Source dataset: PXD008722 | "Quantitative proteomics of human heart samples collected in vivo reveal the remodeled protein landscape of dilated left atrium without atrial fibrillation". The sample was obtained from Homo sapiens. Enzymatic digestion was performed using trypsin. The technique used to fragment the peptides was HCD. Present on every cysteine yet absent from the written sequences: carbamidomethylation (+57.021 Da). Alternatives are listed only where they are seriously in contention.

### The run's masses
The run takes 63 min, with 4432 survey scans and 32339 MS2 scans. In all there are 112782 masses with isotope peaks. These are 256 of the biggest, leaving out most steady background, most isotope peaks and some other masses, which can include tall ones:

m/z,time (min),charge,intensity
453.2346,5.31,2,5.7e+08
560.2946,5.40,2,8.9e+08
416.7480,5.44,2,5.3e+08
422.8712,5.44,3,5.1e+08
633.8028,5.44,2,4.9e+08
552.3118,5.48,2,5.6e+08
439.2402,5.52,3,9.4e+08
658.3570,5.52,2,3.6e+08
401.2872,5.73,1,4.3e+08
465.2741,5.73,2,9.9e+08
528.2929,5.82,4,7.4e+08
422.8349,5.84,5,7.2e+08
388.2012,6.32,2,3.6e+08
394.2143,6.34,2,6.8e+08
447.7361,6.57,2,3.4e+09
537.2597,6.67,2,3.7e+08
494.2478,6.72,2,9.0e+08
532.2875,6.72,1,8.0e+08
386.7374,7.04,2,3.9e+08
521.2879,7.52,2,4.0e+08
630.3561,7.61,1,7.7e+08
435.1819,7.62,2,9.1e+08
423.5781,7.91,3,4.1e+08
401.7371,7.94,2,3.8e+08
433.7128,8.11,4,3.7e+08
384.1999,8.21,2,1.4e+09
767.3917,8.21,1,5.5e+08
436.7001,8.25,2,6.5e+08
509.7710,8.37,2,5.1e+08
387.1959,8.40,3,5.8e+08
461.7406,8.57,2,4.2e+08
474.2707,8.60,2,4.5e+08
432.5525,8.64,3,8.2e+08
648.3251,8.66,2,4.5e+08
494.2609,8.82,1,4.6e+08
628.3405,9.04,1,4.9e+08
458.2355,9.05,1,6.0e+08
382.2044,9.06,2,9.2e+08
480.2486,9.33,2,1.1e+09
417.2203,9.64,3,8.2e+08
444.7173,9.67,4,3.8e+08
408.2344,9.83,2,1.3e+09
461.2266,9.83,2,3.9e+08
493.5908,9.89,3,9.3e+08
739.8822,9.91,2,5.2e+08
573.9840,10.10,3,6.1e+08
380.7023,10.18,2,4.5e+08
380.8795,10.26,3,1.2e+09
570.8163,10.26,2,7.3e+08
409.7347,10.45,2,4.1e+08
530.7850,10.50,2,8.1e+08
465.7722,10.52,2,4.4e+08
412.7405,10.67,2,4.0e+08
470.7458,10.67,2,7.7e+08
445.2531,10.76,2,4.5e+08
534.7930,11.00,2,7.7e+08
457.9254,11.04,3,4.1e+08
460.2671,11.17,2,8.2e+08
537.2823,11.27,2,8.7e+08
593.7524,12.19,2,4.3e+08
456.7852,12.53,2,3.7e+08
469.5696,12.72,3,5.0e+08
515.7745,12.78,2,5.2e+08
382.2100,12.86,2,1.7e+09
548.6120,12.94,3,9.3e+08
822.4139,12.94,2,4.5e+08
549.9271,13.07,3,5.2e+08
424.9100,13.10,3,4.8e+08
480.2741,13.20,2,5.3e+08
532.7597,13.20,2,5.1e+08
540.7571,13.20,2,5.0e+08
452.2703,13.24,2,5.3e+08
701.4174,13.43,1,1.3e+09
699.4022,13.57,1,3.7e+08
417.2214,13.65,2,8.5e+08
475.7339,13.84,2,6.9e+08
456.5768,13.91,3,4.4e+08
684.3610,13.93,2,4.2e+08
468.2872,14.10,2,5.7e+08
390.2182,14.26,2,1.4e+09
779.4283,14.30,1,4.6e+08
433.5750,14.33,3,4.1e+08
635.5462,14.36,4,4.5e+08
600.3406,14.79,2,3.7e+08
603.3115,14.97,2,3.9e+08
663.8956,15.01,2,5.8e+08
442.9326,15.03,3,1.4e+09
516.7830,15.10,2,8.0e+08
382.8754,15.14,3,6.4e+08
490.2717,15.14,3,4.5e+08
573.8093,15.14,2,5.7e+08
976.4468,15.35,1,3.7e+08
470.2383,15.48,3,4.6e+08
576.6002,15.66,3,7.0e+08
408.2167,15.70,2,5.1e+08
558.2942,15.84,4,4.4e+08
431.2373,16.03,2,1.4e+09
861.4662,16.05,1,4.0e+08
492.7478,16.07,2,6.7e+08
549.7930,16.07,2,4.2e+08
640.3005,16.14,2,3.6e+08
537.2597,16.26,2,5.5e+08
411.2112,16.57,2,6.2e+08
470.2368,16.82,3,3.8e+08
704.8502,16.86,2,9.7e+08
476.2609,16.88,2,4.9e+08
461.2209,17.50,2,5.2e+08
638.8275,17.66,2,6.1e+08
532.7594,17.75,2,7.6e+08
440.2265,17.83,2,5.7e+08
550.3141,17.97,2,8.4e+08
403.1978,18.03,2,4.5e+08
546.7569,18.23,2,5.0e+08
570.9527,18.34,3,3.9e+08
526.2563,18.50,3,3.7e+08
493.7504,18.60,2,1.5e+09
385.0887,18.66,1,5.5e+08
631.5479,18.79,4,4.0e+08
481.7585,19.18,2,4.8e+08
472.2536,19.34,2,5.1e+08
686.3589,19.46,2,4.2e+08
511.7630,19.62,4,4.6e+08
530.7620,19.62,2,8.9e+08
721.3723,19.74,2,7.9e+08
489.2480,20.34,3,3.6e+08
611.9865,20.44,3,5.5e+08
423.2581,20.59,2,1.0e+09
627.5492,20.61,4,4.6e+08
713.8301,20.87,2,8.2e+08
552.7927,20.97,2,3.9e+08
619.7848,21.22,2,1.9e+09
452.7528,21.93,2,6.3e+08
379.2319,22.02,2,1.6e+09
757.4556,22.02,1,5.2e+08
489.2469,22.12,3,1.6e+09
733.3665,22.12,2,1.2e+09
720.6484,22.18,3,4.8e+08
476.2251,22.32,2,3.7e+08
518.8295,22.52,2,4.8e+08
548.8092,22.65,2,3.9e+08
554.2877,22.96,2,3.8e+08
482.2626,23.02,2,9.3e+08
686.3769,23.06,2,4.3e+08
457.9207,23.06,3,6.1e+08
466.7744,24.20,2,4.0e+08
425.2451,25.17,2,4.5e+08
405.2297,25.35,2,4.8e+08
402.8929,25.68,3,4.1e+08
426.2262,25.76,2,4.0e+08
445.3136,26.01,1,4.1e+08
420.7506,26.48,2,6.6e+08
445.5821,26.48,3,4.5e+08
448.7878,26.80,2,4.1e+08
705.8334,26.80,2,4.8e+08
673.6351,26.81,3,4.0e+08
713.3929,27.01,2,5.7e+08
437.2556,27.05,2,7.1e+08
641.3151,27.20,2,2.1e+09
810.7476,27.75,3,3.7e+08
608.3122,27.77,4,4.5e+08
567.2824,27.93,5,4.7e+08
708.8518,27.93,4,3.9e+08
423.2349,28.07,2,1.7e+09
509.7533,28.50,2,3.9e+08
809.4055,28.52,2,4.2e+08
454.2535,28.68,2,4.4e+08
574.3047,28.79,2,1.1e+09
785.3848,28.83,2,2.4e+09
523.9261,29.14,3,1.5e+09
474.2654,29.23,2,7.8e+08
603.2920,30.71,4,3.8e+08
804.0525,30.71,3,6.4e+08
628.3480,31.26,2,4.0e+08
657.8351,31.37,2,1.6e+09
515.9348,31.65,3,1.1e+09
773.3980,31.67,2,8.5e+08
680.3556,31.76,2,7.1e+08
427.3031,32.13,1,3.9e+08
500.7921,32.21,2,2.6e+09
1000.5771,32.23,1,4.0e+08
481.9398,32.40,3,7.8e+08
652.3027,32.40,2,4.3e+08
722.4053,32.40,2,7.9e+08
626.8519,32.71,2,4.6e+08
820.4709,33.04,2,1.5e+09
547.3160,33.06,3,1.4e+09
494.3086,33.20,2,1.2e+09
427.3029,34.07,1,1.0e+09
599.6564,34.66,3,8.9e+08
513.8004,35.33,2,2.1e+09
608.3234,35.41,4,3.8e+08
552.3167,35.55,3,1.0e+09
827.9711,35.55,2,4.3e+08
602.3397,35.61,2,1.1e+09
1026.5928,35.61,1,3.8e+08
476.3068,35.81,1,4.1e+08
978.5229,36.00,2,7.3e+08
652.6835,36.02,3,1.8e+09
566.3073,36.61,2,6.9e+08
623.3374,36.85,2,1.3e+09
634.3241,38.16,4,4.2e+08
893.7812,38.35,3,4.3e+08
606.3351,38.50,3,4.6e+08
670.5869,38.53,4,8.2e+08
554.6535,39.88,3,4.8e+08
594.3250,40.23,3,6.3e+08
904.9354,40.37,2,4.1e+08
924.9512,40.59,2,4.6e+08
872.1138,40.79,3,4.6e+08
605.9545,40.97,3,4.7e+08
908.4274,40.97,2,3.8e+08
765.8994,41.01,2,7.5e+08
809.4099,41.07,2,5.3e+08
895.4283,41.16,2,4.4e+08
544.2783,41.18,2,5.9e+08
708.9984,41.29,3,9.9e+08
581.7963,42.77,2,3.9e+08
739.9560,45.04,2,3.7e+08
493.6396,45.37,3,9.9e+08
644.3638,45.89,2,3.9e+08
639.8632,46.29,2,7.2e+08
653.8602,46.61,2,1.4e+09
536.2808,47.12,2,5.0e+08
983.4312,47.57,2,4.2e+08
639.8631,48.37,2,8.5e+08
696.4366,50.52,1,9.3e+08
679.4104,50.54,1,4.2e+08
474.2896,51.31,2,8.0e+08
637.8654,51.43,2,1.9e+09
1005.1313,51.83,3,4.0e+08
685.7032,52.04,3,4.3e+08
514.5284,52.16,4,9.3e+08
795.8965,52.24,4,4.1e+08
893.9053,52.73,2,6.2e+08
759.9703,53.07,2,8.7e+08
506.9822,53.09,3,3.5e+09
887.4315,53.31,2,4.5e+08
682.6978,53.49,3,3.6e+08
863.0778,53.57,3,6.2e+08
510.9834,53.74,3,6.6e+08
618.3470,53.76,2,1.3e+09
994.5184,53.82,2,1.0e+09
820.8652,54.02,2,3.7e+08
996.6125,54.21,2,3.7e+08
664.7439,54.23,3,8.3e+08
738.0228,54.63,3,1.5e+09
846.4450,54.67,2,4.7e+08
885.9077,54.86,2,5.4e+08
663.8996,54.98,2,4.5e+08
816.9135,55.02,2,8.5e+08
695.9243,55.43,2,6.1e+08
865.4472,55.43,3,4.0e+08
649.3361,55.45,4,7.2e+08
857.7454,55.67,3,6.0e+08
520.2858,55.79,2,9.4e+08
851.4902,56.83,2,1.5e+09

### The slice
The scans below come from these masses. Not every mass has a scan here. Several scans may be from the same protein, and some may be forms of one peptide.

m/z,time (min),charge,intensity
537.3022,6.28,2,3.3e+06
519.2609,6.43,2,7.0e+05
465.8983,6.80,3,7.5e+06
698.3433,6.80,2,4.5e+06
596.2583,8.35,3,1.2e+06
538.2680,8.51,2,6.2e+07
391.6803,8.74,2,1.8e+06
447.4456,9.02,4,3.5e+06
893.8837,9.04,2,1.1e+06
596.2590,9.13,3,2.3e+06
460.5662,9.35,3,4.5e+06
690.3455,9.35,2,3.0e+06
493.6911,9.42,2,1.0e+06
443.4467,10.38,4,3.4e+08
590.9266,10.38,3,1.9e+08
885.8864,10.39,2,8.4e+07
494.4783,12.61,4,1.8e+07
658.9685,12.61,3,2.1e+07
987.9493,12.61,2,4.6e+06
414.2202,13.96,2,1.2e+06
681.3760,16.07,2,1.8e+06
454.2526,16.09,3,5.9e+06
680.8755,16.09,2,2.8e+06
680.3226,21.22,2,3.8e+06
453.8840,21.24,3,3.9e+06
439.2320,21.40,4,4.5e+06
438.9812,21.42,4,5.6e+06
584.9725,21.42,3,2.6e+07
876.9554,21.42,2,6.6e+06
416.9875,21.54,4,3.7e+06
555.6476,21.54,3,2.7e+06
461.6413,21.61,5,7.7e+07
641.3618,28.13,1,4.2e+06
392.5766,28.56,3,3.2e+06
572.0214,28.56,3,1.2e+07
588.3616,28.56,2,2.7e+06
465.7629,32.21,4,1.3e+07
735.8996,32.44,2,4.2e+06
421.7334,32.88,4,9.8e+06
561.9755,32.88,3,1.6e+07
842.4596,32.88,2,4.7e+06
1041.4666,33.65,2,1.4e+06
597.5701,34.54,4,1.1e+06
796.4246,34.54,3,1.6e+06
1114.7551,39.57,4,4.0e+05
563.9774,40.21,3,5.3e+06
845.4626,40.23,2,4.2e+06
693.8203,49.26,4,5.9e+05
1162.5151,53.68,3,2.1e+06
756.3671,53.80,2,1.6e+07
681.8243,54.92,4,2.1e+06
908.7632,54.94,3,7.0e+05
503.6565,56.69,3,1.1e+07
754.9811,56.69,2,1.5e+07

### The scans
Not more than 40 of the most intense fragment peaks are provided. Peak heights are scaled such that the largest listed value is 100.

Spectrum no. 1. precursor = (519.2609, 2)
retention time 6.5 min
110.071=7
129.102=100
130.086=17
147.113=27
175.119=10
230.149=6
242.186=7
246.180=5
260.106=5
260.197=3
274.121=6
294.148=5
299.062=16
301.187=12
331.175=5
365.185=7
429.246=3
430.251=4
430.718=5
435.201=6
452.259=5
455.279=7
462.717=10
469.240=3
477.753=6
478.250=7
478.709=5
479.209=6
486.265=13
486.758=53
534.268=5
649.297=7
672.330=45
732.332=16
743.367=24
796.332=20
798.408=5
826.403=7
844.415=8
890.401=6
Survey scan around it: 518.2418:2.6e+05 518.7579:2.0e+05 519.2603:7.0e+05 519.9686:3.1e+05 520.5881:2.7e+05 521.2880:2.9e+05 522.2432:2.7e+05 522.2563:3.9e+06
Sequences that fit:
1. LKM[Oxidation]DVCQK - 0.99
Protein: Islet cell autoantigen 1 (ICA1, Q05084) (or a close relative)
Fragment assignments: y1-H2O at 129.102, y1-NH3 at 130.086, y1 at 147.113, b2 at 242.186, y7-CH4SO++ at 430.718, y3 at 435.201, y7++ at 462.717, y4 at 534.268, y5 at 649.297, y6-CH4SO at 732.332, y6 at 796.332

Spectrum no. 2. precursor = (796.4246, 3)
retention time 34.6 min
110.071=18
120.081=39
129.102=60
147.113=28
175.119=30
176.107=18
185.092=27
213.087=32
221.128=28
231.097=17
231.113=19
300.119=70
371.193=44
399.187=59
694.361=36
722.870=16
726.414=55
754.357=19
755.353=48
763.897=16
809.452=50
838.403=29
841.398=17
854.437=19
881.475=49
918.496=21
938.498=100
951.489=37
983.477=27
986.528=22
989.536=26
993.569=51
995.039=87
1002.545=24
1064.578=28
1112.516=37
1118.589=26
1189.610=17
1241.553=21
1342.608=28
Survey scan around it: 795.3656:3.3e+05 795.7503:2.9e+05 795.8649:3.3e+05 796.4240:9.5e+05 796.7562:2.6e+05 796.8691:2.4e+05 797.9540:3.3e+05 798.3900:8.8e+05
Sequences that fit:
1. SPDVINGSPISQKIIYKENER - 0.99
Protein: Complement factor H (CFH, P08603)
Fragment assignments: y1 at 175.119, b2 at 185.092, int. PD at 213.087, b3 at 300.119, a4 at 371.193, b4 at 399.187, y13++ at 809.452, y6 at 838.403, y15++ at 881.475, y16++ at 938.498, y7 at 951.489, y17-NH3++ at 986.528, y17++ at 995.039, y8 at 1064.578

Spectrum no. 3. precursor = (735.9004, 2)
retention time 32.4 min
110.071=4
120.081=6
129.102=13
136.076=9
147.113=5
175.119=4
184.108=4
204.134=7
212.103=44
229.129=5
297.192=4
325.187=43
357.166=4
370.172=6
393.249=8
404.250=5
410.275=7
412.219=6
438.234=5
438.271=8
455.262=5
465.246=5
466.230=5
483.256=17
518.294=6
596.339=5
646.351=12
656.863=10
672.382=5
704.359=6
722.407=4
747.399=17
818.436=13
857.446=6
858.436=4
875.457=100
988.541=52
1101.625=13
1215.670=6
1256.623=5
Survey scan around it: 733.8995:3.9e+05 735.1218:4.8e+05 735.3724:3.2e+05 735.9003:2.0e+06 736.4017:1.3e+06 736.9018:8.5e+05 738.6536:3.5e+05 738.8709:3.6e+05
Sequences that fit:
1. ASPNLIGATGANSLGK - 0.99
Protein: Myocyte-specific enhancer factor 2A (MEF2A, Q02078)
Fragment assignments: y1-H2O at 129.102, y1 at 147.113, int. PN-CO at 184.108, y2 at 204.134, int. PN at 212.103, int. PNL at 325.187, b4 at 370.172, y4 at 404.250, int. SPNL at 412.219, y10++ at 438.234, int. PNLI at 438.271, a5 at 455.262, b5-H2O at 465.246, b5-NH3 at 466.230, b5 at 483.256, y5 at 518.294, b6 at 596.339, y7 at 646.351, y14++ at 656.863, y8 at 747.399, y9 at 818.436, y10-H2O at 857.446, y10-NH3 at 858.436, y10 at 875.457, y11 at 988.541, y12 at 1101.625, y13 at 1215.670

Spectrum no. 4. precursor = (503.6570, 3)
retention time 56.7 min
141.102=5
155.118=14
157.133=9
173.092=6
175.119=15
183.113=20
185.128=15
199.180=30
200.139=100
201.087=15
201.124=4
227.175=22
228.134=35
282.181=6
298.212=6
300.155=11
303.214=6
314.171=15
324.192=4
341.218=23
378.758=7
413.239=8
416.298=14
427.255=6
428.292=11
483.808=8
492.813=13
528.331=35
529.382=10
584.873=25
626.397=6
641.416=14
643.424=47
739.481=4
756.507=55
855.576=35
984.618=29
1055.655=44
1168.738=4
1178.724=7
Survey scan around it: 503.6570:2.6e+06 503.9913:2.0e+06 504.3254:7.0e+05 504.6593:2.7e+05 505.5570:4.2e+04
Sequences that fit:
1. NLLLAEVINIIKR - 0.99
Protein: 4-aminobutyrate aminotransferase, mitochondrial (ABAT, P80404)
Fragment assignments: int. LA-CO at 157.133, int. AE-CO at 173.092, y1 at 175.119, int. LA at 185.128, int. LL-CO at 199.180, a2 at 200.139, int. AE at 201.087, int. LL at 227.175, b2 at 228.134, int. LLA at 298.212, int. AEV at 300.155, y2 at 303.214, int. LAE at 314.171, b3-NH3 at 324.192, b3 at 341.218, y6++ at 378.758, int. LAEV at 413.239, y3 at 416.298, int. LLAE at 427.255, y7++ at 428.292, y8-H2O++ at 483.808, y8++ at 492.813, y9++ at 528.331, y4 at 529.382, y10++ at 584.873, y5-NH3 at 626.397, y11++ at 641.416, y5 at 643.424, y6-NH3 at 739.481, y6 at 756.507, y7 at 855.576, y8 at 984.618, y9 at 1055.655, y10 at 1168.738

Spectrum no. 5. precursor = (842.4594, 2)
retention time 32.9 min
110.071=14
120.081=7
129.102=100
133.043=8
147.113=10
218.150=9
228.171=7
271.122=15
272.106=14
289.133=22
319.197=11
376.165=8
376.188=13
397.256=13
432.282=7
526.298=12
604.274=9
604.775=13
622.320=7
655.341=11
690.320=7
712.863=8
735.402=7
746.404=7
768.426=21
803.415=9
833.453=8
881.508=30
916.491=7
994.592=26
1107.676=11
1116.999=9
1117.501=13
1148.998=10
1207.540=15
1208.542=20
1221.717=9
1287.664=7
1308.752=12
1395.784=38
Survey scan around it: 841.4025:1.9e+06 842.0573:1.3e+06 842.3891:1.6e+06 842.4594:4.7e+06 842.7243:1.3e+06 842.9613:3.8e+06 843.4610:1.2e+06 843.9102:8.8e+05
Sequences that fit:
1. CKSSNLIILEEHLK - 0.99
Protein: Complement factor H (CFH, P08603)
Fragment assignments: immonium H at 110.071, y1-H2O at 129.102, a1 at 133.043, y1 at 147.113, b2-H2O at 271.122, b2-NH3 at 272.106, b2 at 289.133, b3 at 376.165, y3 at 397.256, y4 at 526.298, y5 at 655.341, b6 at 690.320, b12++ at 712.863, y6 at 768.426, b7 at 803.415, precursor-H2O++ at 833.453, y7 at 881.508, b8 at 916.491, y8 at 994.592, y9 at 1107.676, y10 at 1221.717, b11 at 1287.664, y11 at 1308.752, y12 at 1395.784

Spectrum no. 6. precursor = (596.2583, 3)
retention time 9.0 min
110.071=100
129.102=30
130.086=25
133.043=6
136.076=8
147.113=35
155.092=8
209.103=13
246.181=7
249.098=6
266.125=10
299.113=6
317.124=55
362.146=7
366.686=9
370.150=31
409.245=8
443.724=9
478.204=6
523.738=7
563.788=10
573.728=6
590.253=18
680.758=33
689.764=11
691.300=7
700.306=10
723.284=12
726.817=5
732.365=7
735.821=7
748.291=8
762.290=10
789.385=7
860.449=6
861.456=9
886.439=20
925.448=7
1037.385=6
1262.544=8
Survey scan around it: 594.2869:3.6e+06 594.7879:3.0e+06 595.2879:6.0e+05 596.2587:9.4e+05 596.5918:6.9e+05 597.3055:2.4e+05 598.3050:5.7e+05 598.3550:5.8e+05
Sequences that fit:
1. H[Oxidation]YAHTDCPGHADYVK - 0.75
Protein: Elongation factor Tu, mitochondrial (TUFM, P49411), if the peptide is right
Fragment assignments: immonium H at 110.071, y1-H2O at 129.102, y1-NH3 at 130.086, immonium C(cam) at 133.043, immonium Y at 136.076, y1 at 147.113, int. AH at 209.103, y2 at 246.181, int. GHA at 266.125, b2-H2O at 299.113, b2 at 317.124, b6-H2O++ at 362.146, y6++ at 366.686, b3-H2O at 370.150, y3 at 409.245, y8++ at 443.724, int. PGHAD at 478.204, y9++ at 523.738, precursor-H2O+++ at 590.253, b12-H2O++ at 680.758, b12++ at 689.764, y12-H2O++ at 691.300, y12++ at 700.306, b6-H2O at 723.284, y13-H2O++ at 726.817, y6 at 732.365, y13++ at 735.821, b13-H2O++ at 762.290, y7 at 789.385, y8 at 886.439, b9-H2O at 1037.385, y11 at 1262.544

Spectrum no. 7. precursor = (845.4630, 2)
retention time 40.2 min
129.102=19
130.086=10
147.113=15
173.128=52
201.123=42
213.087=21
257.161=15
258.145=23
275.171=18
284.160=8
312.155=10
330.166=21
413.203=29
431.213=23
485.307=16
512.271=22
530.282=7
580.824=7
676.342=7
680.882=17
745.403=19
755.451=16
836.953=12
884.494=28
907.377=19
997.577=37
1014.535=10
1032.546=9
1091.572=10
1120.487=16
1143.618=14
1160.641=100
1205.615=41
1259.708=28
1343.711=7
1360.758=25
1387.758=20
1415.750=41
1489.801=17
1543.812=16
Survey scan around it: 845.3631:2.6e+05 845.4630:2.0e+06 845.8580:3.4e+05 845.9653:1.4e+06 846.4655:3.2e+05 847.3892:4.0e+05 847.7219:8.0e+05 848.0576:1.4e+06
Sequences that fit:
1. SLETVYLERNPLQK - 0.99
Protein: Protein phosphatase 1 regulatory subunit 7 (PPP1R7, Q15435)
Fragment assignments: y1-H2O at 129.102, y1-NH3 at 130.086, y1 at 147.113, a2 at 173.128, b2 at 201.123, y2-H2O at 257.161, y2-NH3 at 258.145, y2 at 275.171, b3-H2O at 312.155, b3 at 330.166, b4-H2O at 413.203, b4 at 431.213, y4 at 485.307, b5-H2O at 512.271, b5 at 530.282, y9++ at 580.824, y11++ at 680.882, y12++ at 745.403, y6 at 755.451, precursor-NH3++ at 836.953, y7 at 884.494, y8 at 997.577, b9 at 1091.572, y9-NH3 at 1143.618, y9 at 1160.641, b10 at 1205.615, y10 at 1259.708, y11 at 1360.758, a12 at 1387.758, b12 at 1415.750, y12 at 1489.801, b13 at 1543.812

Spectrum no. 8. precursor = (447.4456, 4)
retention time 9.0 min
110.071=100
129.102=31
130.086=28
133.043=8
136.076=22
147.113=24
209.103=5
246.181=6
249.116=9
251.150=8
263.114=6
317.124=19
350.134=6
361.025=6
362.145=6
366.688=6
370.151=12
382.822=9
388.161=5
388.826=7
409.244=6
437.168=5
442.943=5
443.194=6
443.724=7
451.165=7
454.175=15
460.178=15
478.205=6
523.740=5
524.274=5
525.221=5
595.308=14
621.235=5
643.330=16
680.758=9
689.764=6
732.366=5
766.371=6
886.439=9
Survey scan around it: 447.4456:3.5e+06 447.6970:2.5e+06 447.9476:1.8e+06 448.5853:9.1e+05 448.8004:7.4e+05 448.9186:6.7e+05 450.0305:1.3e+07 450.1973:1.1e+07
Sequences that fit:
1. H[Oxidation]YAHTDCPGHADYVK - 0.75
Protein: Elongation factor Tu, mitochondrial (TUFM, P49411), if the peptide is right
Fragment assignments: immonium H at 110.071, y1-H2O at 129.102, y1-NH3 at 130.086, immonium C(cam) at 133.043, immonium Y at 136.076, y1 at 147.113, int. AH at 209.103, y2 at 246.181, b4++ at 263.114, b2 at 317.124, int. ADY at 350.134, b6-H2O++ at 362.145, y6++ at 366.688, b3-H2O at 370.151, b3 at 388.161, y3 at 409.244, precursor-H2O++++ at 442.943, precursor-H2O++++ 13C at 443.194, y8++ at 443.724, b7++ at 451.165, b12+++ at 460.178, int. PGHAD at 478.205, y9++ at 523.740, y4 at 524.274, b4 at 525.221, y5 at 595.308, b12-H2O++ at 680.758, b12++ at 689.764, y6 at 732.366, y8 at 886.439

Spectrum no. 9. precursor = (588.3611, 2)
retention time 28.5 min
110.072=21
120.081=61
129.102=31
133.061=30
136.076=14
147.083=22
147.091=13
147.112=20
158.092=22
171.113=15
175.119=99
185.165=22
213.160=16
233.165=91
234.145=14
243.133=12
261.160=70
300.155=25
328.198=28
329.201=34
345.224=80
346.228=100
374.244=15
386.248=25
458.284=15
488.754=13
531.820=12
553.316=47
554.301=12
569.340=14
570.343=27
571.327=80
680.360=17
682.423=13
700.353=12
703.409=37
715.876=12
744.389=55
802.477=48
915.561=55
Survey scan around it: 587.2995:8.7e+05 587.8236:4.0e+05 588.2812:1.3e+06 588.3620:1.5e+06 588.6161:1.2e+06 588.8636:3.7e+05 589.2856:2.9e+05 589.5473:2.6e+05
Sequences that fit:
1. LFLVNNKISK - 0.99
Protein: Protein phosphatase 1 regulatory subunit 7 (PPP1R7, Q15435)
Fragment assignments: immonium F at 120.081, y1-H2O at 129.102, y1 at 147.112, a2 at 233.165, y2 at 234.145, b2 at 261.160, b3 at 374.244, y8++ at 458.284, y9++ at 531.820, b5-H2O at 569.340, y6 at 703.409, y7 at 802.477, y8 at 915.561

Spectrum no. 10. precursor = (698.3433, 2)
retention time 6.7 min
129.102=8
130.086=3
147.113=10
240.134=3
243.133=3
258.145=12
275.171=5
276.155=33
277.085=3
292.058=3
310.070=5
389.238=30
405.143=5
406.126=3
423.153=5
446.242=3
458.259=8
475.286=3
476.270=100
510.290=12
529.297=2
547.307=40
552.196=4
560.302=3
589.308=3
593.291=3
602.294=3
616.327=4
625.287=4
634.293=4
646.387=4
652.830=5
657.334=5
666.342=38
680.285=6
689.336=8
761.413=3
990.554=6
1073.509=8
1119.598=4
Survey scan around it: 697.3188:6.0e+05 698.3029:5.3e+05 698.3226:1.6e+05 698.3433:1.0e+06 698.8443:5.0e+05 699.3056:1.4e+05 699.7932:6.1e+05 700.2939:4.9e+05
Sequences that fit:
1. M[Oxidation]EETKDRLTEK - 0.99
Protein: Protein FAM210A (FAM210A, Q96ND0)
Fragment assignments: y1-H2O at 129.102, y1-NH3 at 130.086, y1 at 147.113, y2-H2O at 258.145, y2 at 276.155, b2 at 277.085, b3 at 406.126, y9++ at 560.302, b10++ at 625.287, y5 at 646.387, precursor-CH4SO++ at 666.342, precursor-H2O++ at 689.336, y6 at 761.413, y8 at 990.554, y9 at 1119.598

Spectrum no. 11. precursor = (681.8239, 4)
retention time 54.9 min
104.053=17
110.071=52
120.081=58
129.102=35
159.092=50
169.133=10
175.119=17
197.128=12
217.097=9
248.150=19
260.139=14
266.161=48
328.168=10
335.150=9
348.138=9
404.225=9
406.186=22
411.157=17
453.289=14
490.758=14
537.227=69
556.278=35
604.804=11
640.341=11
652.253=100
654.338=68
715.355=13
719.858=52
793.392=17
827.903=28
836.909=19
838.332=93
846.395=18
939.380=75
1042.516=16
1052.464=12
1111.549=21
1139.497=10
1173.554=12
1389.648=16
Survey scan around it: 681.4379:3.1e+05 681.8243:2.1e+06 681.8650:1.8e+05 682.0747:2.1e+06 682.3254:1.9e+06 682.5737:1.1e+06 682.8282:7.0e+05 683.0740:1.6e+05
Sequences that fit:
1. HKPFVSHFMPVMFSLTWDMACR - 0.99
Protein: Elongation factor Tu, mitochondrial (TUFM, P49411)
Fragment assignments: immonium M at 104.053, immonium H at 110.071, immonium F at 120.081, immonium W at 159.092, int. PV-CO at 169.133, y1 at 175.119, int. PV at 197.128, b2-H2O at 248.150, b2 at 266.161, int. MPV at 328.168, y2 at 335.150, y3 at 406.186, y6-NH3++ at 411.157, b8++ at 490.758, y4 at 537.227, b9++ at 556.278, b10++ at 604.804, y5 at 652.253, b11++ at 654.338, int. PFVSHF at 715.355, b12++ at 719.858, b13++ at 793.392, b14-H2O++ at 827.903, b14++ at 836.909, y6 at 838.332, y7 at 939.380, y8 at 1052.464, b9 at 1111.549, y9 at 1139.497

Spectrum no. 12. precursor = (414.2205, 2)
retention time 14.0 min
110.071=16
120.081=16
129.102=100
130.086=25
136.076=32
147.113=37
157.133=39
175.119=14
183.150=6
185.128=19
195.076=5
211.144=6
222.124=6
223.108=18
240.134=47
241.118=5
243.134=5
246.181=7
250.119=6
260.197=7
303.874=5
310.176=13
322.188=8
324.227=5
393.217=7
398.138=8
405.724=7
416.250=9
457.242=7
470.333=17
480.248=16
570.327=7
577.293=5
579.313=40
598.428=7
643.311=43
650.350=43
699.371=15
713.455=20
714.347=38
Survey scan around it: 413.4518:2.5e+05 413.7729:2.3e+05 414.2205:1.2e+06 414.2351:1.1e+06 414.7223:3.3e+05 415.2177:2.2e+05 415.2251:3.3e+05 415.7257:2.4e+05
Sequences that fit:
1. IAYSM[Oxidation]VK - 0.99
Protein: Mitochondrial inner membrane m-AAA protease component paraplegin (SPG7, Q9UQ90)
Fragment assignments: y1-H2O at 129.102, y1-NH3 at 130.086, immonium Y at 136.076, y1 at 147.113, a2 at 157.133, b2 at 185.128, y2 at 246.181, y3 at 393.217, int. YSM[Oxidation] at 398.138, y4-CH4SO at 416.250, y4 at 480.248, y5-CH4SO at 579.313, y5 at 643.311, y6-CH4SO at 650.350, y6 at 714.347

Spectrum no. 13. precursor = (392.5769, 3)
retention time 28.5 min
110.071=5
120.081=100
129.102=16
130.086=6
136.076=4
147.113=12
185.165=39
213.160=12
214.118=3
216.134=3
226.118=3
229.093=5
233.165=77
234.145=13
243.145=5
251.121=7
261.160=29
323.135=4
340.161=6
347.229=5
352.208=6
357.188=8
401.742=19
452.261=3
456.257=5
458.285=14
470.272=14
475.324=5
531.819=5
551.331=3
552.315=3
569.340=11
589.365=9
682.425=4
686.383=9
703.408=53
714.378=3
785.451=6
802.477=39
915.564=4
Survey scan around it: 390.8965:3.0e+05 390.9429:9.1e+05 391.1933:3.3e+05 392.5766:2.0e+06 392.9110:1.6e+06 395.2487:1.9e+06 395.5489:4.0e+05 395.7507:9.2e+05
The same neutral mass as scan 9, at another charge and at about the same time. Shared peaks include that scan's b2, y1, y2, y6, y7, y8, y8++ and y9++.
Sequences that fit:
1. LFLVNNKISK - 0.99
Protein: Protein phosphatase 1 regulatory subunit 7 (PPP1R7, Q15435)
Fragment assignments: immonium F at 120.081, y1-H2O at 129.102, y1-NH3 at 130.086, y1 at 147.113, int. LV-CO at 185.165, int. LV at 213.160, int. VN at 214.118, y2-H2O at 216.134, int. NN at 229.093, a2 at 233.165, y2 at 234.145, int. NK at 243.145, b2 at 261.160, y3 at 347.229, y6++ at 352.208, int. NNK at 357.188, y7++ at 401.742, int. VNNK at 456.257, y8++ at 458.285, int. NNKI at 470.272, y4 at 475.324, y9++ at 531.819, b5-H2O at 569.340, y5 at 589.365, y6-NH3 at 686.383, y6 at 703.408, y7-NH3 at 785.451, y7 at 802.477, y8 at 915.564

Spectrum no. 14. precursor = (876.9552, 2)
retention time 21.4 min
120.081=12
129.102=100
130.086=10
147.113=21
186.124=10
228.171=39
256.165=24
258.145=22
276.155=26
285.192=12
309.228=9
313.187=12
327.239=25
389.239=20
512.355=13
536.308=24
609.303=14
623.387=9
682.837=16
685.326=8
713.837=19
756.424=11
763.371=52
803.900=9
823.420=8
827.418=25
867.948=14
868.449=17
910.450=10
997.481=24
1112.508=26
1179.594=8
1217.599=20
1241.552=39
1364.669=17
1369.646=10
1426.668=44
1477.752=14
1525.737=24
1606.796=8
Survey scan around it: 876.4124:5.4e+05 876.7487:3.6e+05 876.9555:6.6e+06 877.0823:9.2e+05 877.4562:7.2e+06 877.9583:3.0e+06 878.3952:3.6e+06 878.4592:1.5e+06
Sequences that fit:
1. VKVGKEDSSSAEFLEK - 0.99
Protein: Sorting nexin-1 (SNX1, Q13596)
Fragment assignments: immonium F at 120.081, y1-H2O at 129.102, y1-NH3 at 130.086, y1 at 147.113, int. GK at 186.124, b2 at 228.171, y2-H2O at 258.145, y2 at 276.155, int. KVG at 285.192, b3-H2O at 309.228, b3 at 327.239, y3 at 389.239, b5 at 512.355, y4 at 536.308, b12++ at 609.303, b6-H2O at 623.387, b13++ at 682.837, y12++ at 685.326, y13++ at 713.837, b7 at 756.424, y14++ at 763.371, b15++ at 803.900, y7 at 823.420, y15++ at 827.418, precursor-H2O++ at 867.948, precursor-H2O++ 13C at 868.449, y8 at 910.450, y9 at 997.481, y10 at 1112.508, b12 at 1217.599, y11 at 1241.552, b13 at 1364.669, y12 at 1369.646, y13 at 1426.668, b14 at 1477.752, y14 at 1525.737, b15 at 1606.796

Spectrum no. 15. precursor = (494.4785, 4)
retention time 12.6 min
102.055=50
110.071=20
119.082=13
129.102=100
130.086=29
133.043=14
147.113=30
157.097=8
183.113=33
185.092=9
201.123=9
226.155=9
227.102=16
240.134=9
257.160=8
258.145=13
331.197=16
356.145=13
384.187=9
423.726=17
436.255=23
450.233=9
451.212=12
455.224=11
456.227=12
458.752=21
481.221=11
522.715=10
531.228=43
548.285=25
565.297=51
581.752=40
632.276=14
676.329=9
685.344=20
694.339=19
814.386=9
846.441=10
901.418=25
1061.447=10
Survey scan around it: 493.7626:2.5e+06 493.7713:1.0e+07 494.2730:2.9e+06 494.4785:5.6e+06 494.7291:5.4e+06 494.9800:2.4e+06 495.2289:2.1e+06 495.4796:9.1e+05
Sequences that fit:
1. EVKPEETTCSEHCLQK - 0.99
Protein: Mitochondrial import inner membrane translocase subunit Tim9 (TIMM9, Q9Y5J7)
Fragment assignments: a1 at 102.055, immonium H at 110.071, y1-H2O at 129.102, y1-NH3 at 130.086, immonium C(cam) at 133.043, y1 at 147.113, a2 at 201.123, int. KP at 226.155, int. PE at 227.102, y2-H2O at 257.160, y2-NH3 at 258.145, int. PEE at 356.145, b4-H2O at 436.255, y7++ at 451.212, y8-NH3++ at 522.715, y8++ at 531.228, y4 at 548.285, b5-H2O at 565.297, y9++ at 581.752, y10++ at 632.276, y5 at 685.344, b6-H2O at 694.339, y6 at 814.386, y7 at 901.418, y8 at 1061.447

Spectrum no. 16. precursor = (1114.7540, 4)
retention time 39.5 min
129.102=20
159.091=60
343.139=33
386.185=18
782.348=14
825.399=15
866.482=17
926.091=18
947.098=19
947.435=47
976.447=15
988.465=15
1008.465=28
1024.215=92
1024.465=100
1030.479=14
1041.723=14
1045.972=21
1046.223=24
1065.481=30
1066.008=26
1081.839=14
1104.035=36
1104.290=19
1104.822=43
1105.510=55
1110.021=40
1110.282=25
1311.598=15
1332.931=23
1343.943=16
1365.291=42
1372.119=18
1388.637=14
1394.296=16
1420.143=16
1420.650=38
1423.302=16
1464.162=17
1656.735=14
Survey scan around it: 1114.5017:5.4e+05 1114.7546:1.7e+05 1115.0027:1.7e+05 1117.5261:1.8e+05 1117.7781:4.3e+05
Sequences that fit:
1. WSSPPQCEGLPCKSPPEISHGVVAHM[Oxidation]SDSYQYGEEVTYK at M+3 - 0.30
2. WSSPPQCEGLPCKSPPEISHGVVAHM[Oxidation]SDSYQ[Deamidated]YGEEVTYK at M+2 - 0.20
Either deamidation, or the instrument picked a heavier isotope.
Protein: Complement factor H (CFH, P08603), if the peptide is right
Fragment assignments (top candidate): y1-H2O at 129.102, immonium W at 159.091, b3-H2O at 343.139, y7 at 825.399, y25+++ at 947.098, y25+++ 13C at 947.435, y8 at 988.465, y25++ at 1420.143, y25++ 13C at 1420.650

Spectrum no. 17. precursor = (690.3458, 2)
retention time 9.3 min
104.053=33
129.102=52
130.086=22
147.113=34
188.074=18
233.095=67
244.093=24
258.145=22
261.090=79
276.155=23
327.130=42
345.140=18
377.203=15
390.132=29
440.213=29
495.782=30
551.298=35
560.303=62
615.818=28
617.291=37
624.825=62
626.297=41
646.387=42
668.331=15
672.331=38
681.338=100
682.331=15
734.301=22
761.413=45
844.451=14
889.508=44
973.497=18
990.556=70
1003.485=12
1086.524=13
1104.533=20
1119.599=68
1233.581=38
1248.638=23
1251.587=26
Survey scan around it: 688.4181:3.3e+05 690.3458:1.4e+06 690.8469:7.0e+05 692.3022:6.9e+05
Against scan 10, this peptide measures about 15.99 Da lighter. Recurring here: that scan's y1, y2, y5, y6, y8, y9 and y9++. Moved by the same mass, divided by the ion's charge: scan 10's b2 to 261.090, b3 to 390.132, b10++ to 617.291.
Sequences that fit:
1. MEETKDRLTEK - 0.99
Protein: Protein FAM210A (FAM210A, Q96ND0)
Fragment assignments: immonium M at 104.053, y1-H2O at 129.102, y1-NH3 at 130.086, y1 at 147.113, a2 at 233.095, y2-H2O at 258.145, b2 at 261.090, y2 at 276.155, y3 at 377.203, b3 at 390.132, y8++ at 495.782, y9-H2O++ at 551.298, y9++ at 560.303, y10-H2O++ at 615.818, b10++ at 617.291, y10++ at 624.825, y5 at 646.387, precursor-H2O++ at 681.338, b6 at 734.301, y6 at 761.413, y7 at 889.508, y8 at 990.556, b8 at 1003.485, b9-H2O at 1086.524, b9 at 1104.533, y9 at 1119.599, b10 at 1233.581, y10 at 1248.638

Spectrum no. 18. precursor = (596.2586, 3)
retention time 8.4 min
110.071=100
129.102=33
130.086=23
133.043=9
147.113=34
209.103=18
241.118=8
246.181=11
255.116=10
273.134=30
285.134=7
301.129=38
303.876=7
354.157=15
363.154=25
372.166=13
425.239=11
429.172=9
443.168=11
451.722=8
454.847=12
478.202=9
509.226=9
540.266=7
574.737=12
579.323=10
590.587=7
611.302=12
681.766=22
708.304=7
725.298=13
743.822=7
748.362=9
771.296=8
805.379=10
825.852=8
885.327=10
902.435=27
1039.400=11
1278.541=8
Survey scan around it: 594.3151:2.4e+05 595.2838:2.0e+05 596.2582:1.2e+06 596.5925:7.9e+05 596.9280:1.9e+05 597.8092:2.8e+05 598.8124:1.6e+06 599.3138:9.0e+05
Sequences that fit: unknown

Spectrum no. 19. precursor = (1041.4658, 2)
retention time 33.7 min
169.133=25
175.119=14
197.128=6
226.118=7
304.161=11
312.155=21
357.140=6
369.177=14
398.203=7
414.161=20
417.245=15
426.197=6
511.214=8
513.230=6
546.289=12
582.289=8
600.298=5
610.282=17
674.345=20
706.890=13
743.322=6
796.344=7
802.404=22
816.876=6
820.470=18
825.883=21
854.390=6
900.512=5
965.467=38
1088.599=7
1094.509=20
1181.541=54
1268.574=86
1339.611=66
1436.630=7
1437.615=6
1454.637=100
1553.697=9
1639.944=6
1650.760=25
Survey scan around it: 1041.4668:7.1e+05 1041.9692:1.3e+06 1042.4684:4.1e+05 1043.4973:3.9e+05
Sequences that fit:
1. Q[Deamidated]TSGGPVDASSEYQQELER - 0.99
Protein: ATP synthase peripheral stalk subunit F6, mitochondrial (ATP5PF, P18859)
Fragment assignments: int. PV-CO at 169.133, y1 at 175.119, int. PV at 197.128, y2 at 304.161, int. PVD at 312.155, b4-H2O at 357.140, int. GPVD at 369.177, b5-H2O at 414.161, y3 at 417.245, b6-H2O at 511.214, y4 at 546.289, b7-H2O at 610.282, y5 at 674.345, b8 at 743.322, b9-H2O at 796.344, y6 at 802.404, y14-H2O++ at 816.876, y14++ at 825.883, y15++ at 854.390, y7 at 965.467, y8 at 1094.509, y9 at 1181.541, y10 at 1268.574, y11 at 1339.611, y12-H2O at 1436.630, y12-NH3 at 1437.615, y12 at 1454.637, y13 at 1553.697, y14 at 1650.760

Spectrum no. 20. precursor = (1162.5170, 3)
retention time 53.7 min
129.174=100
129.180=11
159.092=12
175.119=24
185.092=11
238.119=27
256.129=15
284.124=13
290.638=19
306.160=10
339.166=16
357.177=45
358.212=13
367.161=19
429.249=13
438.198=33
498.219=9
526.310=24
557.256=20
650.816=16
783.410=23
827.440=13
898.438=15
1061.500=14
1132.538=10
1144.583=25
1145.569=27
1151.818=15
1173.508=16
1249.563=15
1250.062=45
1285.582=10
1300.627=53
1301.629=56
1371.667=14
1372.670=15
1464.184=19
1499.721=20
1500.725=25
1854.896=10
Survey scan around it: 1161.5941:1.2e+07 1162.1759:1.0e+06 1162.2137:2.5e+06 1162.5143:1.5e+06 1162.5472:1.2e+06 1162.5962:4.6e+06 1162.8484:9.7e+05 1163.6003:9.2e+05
Sequences that fit: not identified

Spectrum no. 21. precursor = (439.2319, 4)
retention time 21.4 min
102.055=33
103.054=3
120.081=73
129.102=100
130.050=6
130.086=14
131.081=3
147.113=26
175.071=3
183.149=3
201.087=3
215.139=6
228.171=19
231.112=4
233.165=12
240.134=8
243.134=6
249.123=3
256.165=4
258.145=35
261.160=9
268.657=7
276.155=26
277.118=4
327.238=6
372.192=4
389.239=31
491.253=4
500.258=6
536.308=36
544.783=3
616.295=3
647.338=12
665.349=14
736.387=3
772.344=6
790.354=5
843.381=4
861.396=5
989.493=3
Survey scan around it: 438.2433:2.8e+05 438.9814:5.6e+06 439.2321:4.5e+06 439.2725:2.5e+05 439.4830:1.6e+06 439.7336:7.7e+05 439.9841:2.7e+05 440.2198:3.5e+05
Sequences that fit:
1. VKVGKEDSSSAEFLEK at M+1 - 0.99
Protein: Sorting nexin-1 (SNX1, Q13596)
Fragment assignments: immonium E at 102.055, immonium F at 120.081, y1-H2O at 129.102, y1-NH3 at 130.086, y1 at 147.113, int. SS at 175.071, int. AE at 201.087, int. LE-CO at 215.139, b2 at 228.171, int. FL-CO at 233.165, int. LE at 243.134, int. EF-CO at 249.123, y2-H2O at 258.145, int. FL at 261.160, y4++ at 268.657, y2 at 276.155, int. EF at 277.118, b3 at 327.238, y3 at 389.239, b10-H2O++ at 500.258, y4 at 536.308, b11++ at 544.783, y5-H2O at 647.338, y5 at 665.349, y6 at 736.387

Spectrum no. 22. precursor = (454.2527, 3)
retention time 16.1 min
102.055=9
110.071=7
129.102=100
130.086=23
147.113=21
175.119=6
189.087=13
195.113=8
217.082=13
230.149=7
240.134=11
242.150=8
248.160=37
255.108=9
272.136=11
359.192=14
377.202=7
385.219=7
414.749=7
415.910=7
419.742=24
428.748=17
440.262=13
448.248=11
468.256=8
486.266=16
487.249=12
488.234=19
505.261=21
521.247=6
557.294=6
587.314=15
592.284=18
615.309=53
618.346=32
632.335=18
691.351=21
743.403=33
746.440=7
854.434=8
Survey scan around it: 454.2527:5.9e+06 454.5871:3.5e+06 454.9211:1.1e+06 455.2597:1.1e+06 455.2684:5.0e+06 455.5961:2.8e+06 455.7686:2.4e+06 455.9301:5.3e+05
Sequences that fit:
1. DRLTEKLQETK - 0.99
Protein: Protein FAM210A (FAM210A, Q96ND0)
Fragment assignments: immonium E at 102.055, y1-H2O at 129.102, y1-NH3 at 130.086, y1 at 147.113, y2-H2O at 230.149, int. LQ at 242.150, y2 at 248.160, b2-NH3 at 255.108, b2 at 272.136, y3-H2O at 359.192, y3 at 377.202, b3 at 385.219, y10+++ at 415.910, b7-H2O++ at 419.742, b7++ at 428.748, precursor-H2O+++ at 448.248, b4-H2O at 468.256, b4 at 486.266, y4-H2O at 487.249, y4-NH3 at 488.234, y4 at 505.261, b9++ at 557.294, a5 at 587.314, b5 at 615.309, y5 at 618.346, b6 at 743.403, y6 at 746.440

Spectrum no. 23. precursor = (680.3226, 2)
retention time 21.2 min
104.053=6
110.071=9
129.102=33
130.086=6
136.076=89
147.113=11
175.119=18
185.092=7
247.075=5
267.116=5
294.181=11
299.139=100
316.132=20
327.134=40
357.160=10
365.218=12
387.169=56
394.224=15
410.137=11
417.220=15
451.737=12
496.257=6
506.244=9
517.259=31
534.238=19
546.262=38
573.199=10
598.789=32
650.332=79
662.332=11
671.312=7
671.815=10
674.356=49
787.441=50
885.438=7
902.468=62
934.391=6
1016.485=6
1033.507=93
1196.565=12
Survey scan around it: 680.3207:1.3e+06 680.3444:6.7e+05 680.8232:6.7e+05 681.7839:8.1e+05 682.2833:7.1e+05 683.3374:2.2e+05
Sequences that fit:
1. YYMDLKENQR - 0.99
Protein: Transcriptional activator protein Pur-alpha (PURA, Q00577)
Fragment assignments: immonium M at 104.053, immonium Y at 136.076, y1 at 175.119, int. MD at 247.075, a2 at 299.139, b2 at 327.134, y6++ at 394.224, int. YMD at 410.137, y3 at 417.220, y7++ at 451.737, y8++ at 517.259, y4 at 546.262, b4 at 573.199, y9++ at 598.789, precursor-H2O++ at 671.312, precursor-H2O++ 13C at 671.815, y5 at 674.356, y6 at 787.441, y7-NH3 at 885.438, y7 at 902.468, y8-NH3 at 1016.485, y8 at 1033.507, y9 at 1196.565

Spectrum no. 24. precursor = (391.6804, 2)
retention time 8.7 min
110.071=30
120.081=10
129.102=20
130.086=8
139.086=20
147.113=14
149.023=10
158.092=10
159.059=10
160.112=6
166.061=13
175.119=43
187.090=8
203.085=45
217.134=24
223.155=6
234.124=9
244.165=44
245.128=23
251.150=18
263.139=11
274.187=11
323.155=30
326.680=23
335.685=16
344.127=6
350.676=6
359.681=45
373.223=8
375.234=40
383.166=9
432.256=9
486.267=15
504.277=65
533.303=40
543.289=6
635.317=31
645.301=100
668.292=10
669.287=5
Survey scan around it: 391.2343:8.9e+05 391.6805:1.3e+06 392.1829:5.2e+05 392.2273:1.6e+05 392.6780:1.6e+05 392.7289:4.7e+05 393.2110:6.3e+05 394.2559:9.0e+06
Sequences that fit:
1. M[Oxidation]MQATGK - 0.70
Protein: Islet cell autoantigen 1 (ICA1, Q05084), if the peptide is right
Fragment assignments: y1-H2O at 129.102, y1-NH3 at 130.086, y1 at 147.113, precursor-CH4SO++ at 359.681, precursor-NH3++ at 383.166, y5-H2O at 486.267, y5 at 504.277, y6 at 635.317

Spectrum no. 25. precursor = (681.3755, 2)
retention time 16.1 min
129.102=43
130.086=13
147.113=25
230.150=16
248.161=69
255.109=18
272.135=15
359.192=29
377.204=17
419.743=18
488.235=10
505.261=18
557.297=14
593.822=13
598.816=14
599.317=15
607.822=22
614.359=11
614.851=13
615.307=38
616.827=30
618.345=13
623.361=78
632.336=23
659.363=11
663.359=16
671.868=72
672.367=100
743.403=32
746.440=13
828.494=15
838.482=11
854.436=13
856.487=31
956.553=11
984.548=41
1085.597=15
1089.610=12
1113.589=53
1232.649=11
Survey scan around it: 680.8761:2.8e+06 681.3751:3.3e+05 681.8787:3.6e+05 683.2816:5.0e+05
Sequences that fit:
1. DRLTEKLQETK at M+1 - 0.99
Protein: Protein FAM210A (FAM210A, Q96ND0)
Fragment assignments: y1-H2O at 129.102, y1-NH3 at 130.086, y1 at 147.113, y2-H2O at 230.150, y2 at 248.161, b2-NH3 at 255.109, b2 at 272.135, y3-H2O at 359.192, y3 at 377.204, b7-H2O++ at 419.743, y4-NH3 at 488.235, y4 at 505.261, b9++ at 557.297, b10-H2O++ at 598.816, b10-H2O++ 13C at 599.317, b10++ at 607.822, y10-H2O++ at 614.359, y10-NH3++ at 614.851, b5 at 615.307, y5 at 618.345, y10++ at 623.361, precursor-H2O++ at 671.868, precursor-NH3++ at 672.367, b6 at 743.403, y6 at 746.440, a7 at 828.494, b7-H2O at 838.482, b7 at 856.487, a8 at 956.553, b8 at 984.548, a9 at 1085.597, y9 at 1089.610, b9 at 1113.589

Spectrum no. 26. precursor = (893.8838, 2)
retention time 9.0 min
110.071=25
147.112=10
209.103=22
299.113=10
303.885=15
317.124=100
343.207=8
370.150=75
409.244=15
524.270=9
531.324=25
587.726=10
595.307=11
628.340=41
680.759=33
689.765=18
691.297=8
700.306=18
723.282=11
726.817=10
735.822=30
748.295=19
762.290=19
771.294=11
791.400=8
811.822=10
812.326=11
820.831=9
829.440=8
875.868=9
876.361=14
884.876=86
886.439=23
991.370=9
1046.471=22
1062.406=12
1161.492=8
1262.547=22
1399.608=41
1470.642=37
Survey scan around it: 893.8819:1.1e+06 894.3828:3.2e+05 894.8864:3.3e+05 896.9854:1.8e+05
Sequences that fit:
1. H[Oxidation]YAHTDCPGHADYVK - 0.70
Protein: Elongation factor Tu, mitochondrial (TUFM, P49411), if the peptide is right
Fragment assignments: immonium H at 110.071, y1 at 147.112, int. AH at 209.103, b2-H2O at 299.113, b2 at 317.124, b3-H2O at 370.150, y3 at 409.244, y4 at 524.270, b10-H2O++ at 587.726, y5 at 595.307, b12-H2O++ at 680.759, b12++ at 689.765, y12-H2O++ at 691.297, y12++ at 700.306, b6-H2O at 723.282, y13-H2O++ at 726.817, y13++ at 735.822, b13-H2O++ at 762.290, b13++ at 771.294, b14-H2O++ at 811.822, b14-H2O++ 13C at 812.326, b14++ at 820.831, precursor-H2O++ at 884.876, y8 at 886.439, y9 at 1046.471, y10 at 1161.492, y11 at 1262.547, y12 at 1399.608, y13 at 1470.642

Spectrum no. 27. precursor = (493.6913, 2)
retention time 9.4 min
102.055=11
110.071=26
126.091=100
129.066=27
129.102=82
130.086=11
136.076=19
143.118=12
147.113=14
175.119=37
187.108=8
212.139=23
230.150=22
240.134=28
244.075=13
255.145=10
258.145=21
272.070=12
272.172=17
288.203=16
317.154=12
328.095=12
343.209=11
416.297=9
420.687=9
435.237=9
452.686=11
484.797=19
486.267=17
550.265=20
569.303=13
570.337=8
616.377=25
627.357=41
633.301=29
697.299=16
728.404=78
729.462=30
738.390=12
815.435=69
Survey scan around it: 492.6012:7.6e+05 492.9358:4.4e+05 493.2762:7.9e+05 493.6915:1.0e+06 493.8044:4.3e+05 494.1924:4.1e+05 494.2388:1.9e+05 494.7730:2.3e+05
Sequences that fit:
1. ECM[Oxidation]DM[Oxidation]LR - 0.90
Protein: Glutaminase kidney isoform, mitochondrial (GLS, O94925)
Fragment assignments: a1 at 102.055, y1 at 175.119, b2-H2O at 272.070, y2 at 288.203, y3 at 435.237, y4-CH4SO at 486.267, y4 at 550.265, y5-CH4SO at 633.301, y5 at 697.299

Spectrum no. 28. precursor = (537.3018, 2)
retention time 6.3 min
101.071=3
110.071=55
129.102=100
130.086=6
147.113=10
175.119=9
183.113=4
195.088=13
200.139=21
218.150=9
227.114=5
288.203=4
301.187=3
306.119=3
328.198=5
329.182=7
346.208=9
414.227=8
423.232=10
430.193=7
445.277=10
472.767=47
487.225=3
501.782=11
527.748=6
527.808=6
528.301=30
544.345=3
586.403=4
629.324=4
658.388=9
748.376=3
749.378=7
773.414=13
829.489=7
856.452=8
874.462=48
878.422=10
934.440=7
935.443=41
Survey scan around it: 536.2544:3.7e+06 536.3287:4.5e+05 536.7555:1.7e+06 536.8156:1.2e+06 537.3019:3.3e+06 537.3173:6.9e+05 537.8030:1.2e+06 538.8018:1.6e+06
Sequences that fit:
1. AKTDNVVQAK - 0.99
Protein: Nesprin-1 (SYNE1, Q8NF91)
Fragment assignments: immonium Q at 101.071, y1-H2O at 129.102, y1-NH3 at 130.086, y1 at 147.113, b2-NH3 at 183.113, b2 at 200.139, y2 at 218.150, b3 at 301.187, y3-H2O at 328.198, y3-NH3 at 329.182, y3 at 346.208, int. TDNV at 430.193, y4 at 445.277, y9++ at 501.782, precursor-H2O++ at 528.301, y5 at 544.345, b6 at 629.324, y6 at 658.388, y7 at 773.414, b8 at 856.452, y8 at 874.462

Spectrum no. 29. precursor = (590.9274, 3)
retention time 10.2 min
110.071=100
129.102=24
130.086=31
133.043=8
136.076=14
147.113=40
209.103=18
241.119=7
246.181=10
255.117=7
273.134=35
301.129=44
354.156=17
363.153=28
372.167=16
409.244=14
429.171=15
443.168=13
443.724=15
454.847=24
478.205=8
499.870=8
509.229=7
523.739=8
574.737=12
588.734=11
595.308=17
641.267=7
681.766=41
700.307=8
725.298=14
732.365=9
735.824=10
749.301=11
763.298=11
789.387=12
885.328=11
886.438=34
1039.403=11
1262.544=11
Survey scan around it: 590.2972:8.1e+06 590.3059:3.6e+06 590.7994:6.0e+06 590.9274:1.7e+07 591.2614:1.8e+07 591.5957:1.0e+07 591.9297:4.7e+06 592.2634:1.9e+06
Sequences that fit:
1. HYAHTDCPGHADYVK - 0.99
Protein: Elongation factor Tu, mitochondrial (TUFM, P49411)
Fragment assignments: immonium H at 110.071, y1-H2O at 129.102, y1-NH3 at 130.086, immonium C(cam) at 133.043, immonium Y at 136.076, y1 at 147.113, int. AH at 209.103, y2 at 246.181, b4++ at 255.117, a2 at 273.134, b2 at 301.129, b3-H2O at 354.156, b6++ at 363.153, b3 at 372.167, y3 at 409.244, b7++ at 443.168, y8++ at 443.724, int. PGHAD at 478.205, b4 at 509.229, y9++ at 523.739, b10++ at 588.734, y5 at 595.308, int. PGHADY at 641.267, b12++ at 681.766, y12++ at 700.307, b6 at 725.298, y6 at 732.365, y13++ at 735.824, b13++ at 763.298, y7 at 789.387, b7 at 885.328, y8 at 886.438, b9 at 1039.403, y11 at 1262.544

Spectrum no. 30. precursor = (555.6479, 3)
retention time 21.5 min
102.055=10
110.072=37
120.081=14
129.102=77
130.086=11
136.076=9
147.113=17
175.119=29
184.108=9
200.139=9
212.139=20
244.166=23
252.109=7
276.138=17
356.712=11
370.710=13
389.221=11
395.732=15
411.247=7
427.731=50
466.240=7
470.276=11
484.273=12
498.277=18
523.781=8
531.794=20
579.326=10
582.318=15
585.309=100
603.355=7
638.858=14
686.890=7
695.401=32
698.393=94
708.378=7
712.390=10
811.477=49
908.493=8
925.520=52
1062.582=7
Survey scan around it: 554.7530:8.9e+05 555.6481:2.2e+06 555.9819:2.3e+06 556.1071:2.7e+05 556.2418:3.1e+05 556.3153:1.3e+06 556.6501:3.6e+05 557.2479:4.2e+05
Sequences that fit:
1. M[Oxidation]KLLTHNLLSSHVR - 0.99
Protein: Multifunctional methyltransferase subunit TRM112-like protein (TRMT112, Q9UI30)
Fragment assignments: immonium H at 110.072, y1 at 175.119, b2-CH4SO at 212.139, int. HN at 252.109, b2 at 276.138, b6++ at 370.710, b3 at 389.221, y3 at 411.247, b7++ at 427.731, int. LTHN at 466.240, b8++ at 484.273, y4 at 498.277, y9++ at 531.794, y10++ at 582.318, y5 at 585.309, b5 at 603.355, y11++ at 638.858, y12-NH3++ at 686.890, y12++ at 695.401, y6 at 698.393, y7 at 811.477, y8-NH3 at 908.493, y8 at 925.520, y9 at 1062.582

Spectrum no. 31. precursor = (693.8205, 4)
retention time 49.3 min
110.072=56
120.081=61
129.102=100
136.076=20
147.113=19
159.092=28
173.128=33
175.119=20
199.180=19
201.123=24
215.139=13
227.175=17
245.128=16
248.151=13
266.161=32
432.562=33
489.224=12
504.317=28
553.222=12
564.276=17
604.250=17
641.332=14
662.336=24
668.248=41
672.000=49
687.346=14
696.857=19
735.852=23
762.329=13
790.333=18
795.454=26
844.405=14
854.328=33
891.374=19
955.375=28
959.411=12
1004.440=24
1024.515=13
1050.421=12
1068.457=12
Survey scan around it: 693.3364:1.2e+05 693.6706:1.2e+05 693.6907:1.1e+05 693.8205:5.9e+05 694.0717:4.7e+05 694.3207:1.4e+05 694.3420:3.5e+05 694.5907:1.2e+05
Sequences that fit:
1. HKPFVSHFMPVM[Dioxidation]FSLTWDM[Oxidation]ACR - 0.20
2. HKPFVSHFM[Dioxidation]PVMFSLTWDM[Oxidation]ACR - 0.20
Too few site-determining ions to place the modification firmly.
Protein: Elongation factor Tu, mitochondrial (TUFM, P49411), if the peptide is right
Fragment assignments (top candidate): immonium H at 110.072, immonium F at 120.081, immonium W at 159.092, y1 at 175.119, b2-H2O at 248.151, b2 at 266.161, y4-CH4SO at 489.224, y4 at 553.222, y5-CH4SO at 604.250, y5 at 668.248, b12++ at 735.852, y6-CH4SO at 790.333, y6 at 854.328, y7-CH4SO at 891.374, y7 at 955.375, y8 at 1068.457

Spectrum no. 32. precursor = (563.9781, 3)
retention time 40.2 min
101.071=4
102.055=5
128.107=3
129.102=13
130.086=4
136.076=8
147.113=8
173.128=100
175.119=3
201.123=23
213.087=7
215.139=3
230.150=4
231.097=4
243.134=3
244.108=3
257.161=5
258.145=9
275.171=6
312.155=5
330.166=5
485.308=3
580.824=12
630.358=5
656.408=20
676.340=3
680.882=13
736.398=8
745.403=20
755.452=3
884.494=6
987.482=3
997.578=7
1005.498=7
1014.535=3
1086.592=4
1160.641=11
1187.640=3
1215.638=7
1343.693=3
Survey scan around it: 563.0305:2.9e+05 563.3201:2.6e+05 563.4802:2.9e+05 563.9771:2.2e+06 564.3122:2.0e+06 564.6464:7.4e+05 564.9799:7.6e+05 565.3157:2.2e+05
The same neutral mass as scan 7, at another charge and at about the same time. Recurring here: that scan's y4, y6, y7, y8, y9, y9++, y11++ and y12++.
Sequences that fit:
1. SLETVYLERNPLQK - 0.99
Protein: Protein phosphatase 1 regulatory subunit 7 (PPP1R7, Q15435)
Fragment assignments: immonium Q at 101.071, immonium E at 102.055, y1-H2O at 129.102, y1-NH3 at 130.086, immonium Y at 136.076, y1 at 147.113, a2 at 173.128, b2 at 201.123, int. ET-H2O at 213.087, int. LE-CO at 215.139, int. ET at 231.097, int. LE at 243.134, y2-H2O at 257.161, y2-NH3 at 258.145, y2 at 275.171, b3-H2O at 312.155, b3 at 330.166, y4 at 485.308, y9++ at 580.824, y10++ at 630.358, y11++ at 680.882, y12-H2O++ at 736.398, y12++ at 745.403, y6 at 755.452, y7 at 884.494, y8 at 997.578, y9 at 1160.641

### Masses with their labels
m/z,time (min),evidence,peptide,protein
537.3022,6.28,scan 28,AKTDNVVQAK,SYNE1
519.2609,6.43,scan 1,LKM[Oxidation]DVCQK,ICA1 (or a close relative)
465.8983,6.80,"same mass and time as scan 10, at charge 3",M[Oxidation]EETKDRLTEK,FAM210A
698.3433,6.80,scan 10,M[Oxidation]EETKDRLTEK,FAM210A
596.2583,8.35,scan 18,not assigned,-
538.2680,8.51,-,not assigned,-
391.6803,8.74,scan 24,M[Oxidation]MQATGK (uncertain),"ICA1, if the peptide is right"
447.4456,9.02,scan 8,H[Oxidation]YAHTDCPGHADYVK (uncertain),"TUFM, if the peptide is right"
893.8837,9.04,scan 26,H[Oxidation]YAHTDCPGHADYVK (uncertain),"TUFM, if the peptide is right"
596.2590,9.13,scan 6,H[Oxidation]YAHTDCPGHADYVK (uncertain),"TUFM, if the peptide is right"
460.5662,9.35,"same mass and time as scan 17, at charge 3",MEETKDRLTEK,FAM210A
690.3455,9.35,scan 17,MEETKDRLTEK,FAM210A
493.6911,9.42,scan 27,ECM[Oxidation]DM[Oxidation]LR,GLS
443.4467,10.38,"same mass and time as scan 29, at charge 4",HYAHTDCPGHADYVK,TUFM
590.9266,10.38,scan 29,HYAHTDCPGHADYVK,TUFM
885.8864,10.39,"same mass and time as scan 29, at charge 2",HYAHTDCPGHADYVK,TUFM
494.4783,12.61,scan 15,EVKPEETTCSEHCLQK,TIMM9
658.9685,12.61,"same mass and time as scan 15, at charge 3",EVKPEETTCSEHCLQK,TIMM9
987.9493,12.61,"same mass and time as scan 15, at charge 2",EVKPEETTCSEHCLQK,TIMM9
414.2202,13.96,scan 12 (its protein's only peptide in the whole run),IAYSM[Oxidation]VK,SPG7 (rests on one peptide)
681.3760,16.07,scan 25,DRLTEKLQETK at M+1,FAM210A
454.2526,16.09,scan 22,DRLTEKLQETK,FAM210A
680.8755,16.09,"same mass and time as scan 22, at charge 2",DRLTEKLQETK,FAM210A
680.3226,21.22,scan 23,YYMDLKENQR,PURA
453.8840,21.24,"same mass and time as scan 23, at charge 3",YYMDLKENQR,PURA
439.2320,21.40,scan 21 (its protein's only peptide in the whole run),VKVGKEDSSSAEFLEK at M+1,SNX1 (rests on one peptide)
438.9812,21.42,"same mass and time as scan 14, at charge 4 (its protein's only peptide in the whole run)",VKVGKEDSSSAEFLEK,SNX1 (rests on one peptide)
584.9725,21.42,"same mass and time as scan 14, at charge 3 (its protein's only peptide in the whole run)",VKVGKEDSSSAEFLEK,SNX1 (rests on one peptide)
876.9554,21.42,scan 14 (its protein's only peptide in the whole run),VKVGKEDSSSAEFLEK,SNX1 (rests on one peptide)
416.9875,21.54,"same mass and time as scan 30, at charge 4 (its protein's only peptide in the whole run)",M[Oxidation]KLLTHNLLSSHVR,TRMT112 (rests on one peptide)
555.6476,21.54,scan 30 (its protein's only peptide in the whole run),M[Oxidation]KLLTHNLLSSHVR,TRMT112 (rests on one peptide)
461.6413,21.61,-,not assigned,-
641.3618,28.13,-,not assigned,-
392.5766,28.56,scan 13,LFLVNNKISK,PPP1R7
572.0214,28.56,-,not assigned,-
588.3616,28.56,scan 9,LFLVNNKISK,PPP1R7
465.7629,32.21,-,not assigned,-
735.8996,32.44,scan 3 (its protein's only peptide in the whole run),ASPNLIGATGANSLGK,MEF2A (rests on one peptide)
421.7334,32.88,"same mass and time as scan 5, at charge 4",CKSSNLIILEEHLK,CFH
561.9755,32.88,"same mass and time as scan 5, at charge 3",CKSSNLIILEEHLK,CFH
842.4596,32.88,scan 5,CKSSNLIILEEHLK,CFH
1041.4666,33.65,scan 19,Q[Deamidated]TSGGPVDASSEYQQELER,ATP5PF
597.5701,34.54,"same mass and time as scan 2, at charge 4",SPDVINGSPISQKIIYKENER,CFH
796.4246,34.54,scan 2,SPDVINGSPISQKIIYKENER,CFH
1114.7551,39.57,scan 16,WSSPPQCEGLPCKSPPEISHGVVAHM[Oxidation]SDSYQYGEEVTYK at M+3 (only a guess),"CFH, if the peptide is right"
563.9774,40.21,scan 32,SLETVYLERNPLQK,PPP1R7
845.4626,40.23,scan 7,SLETVYLERNPLQK,PPP1R7
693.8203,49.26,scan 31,HKPFVSHFMPVM[Dioxidation]FSLTWDM[Oxidation]ACR (only a guess),"TUFM, if the peptide is right"
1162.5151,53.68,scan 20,not assigned,-
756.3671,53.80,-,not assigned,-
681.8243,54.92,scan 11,HKPFVSHFMPVMFSLTWDMACR,TUFM
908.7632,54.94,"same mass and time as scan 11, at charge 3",HKPFVSHFMPVMFSLTWDMACR,TUFM
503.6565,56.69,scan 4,NLLLAEVINIIKR,ABAT
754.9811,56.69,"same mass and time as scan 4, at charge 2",NLLLAEVINIIKR,ABAT

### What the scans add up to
- Scans 2 and 5: 2 peptides of Complement factor H (CFH, P08603). These scans cover residues 212-232 and 753-766 of its 1231 residues. Scan 16 may belong here too.
- Scans 7, 9, 13 and 32: 2 peptides of Protein phosphatase 1 regulatory subunit 7 (PPP1R7, Q15435). These scans cover residues 169-178 and 322-335 of its 360 residues.
- Scans 10, 17, 22 and 25: 2 peptides of Protein FAM210A (FAM210A, Q96ND0). These scans cover residues 247-262 of its 272 residues.
- Scans 11 and 29: 2 peptides of Elongation factor Tu, mitochondrial (TUFM, P49411). These scans cover residues 124-138 and 370-391 of its 455 residues. Scans 6, 8, 26 and 31 may belong here too.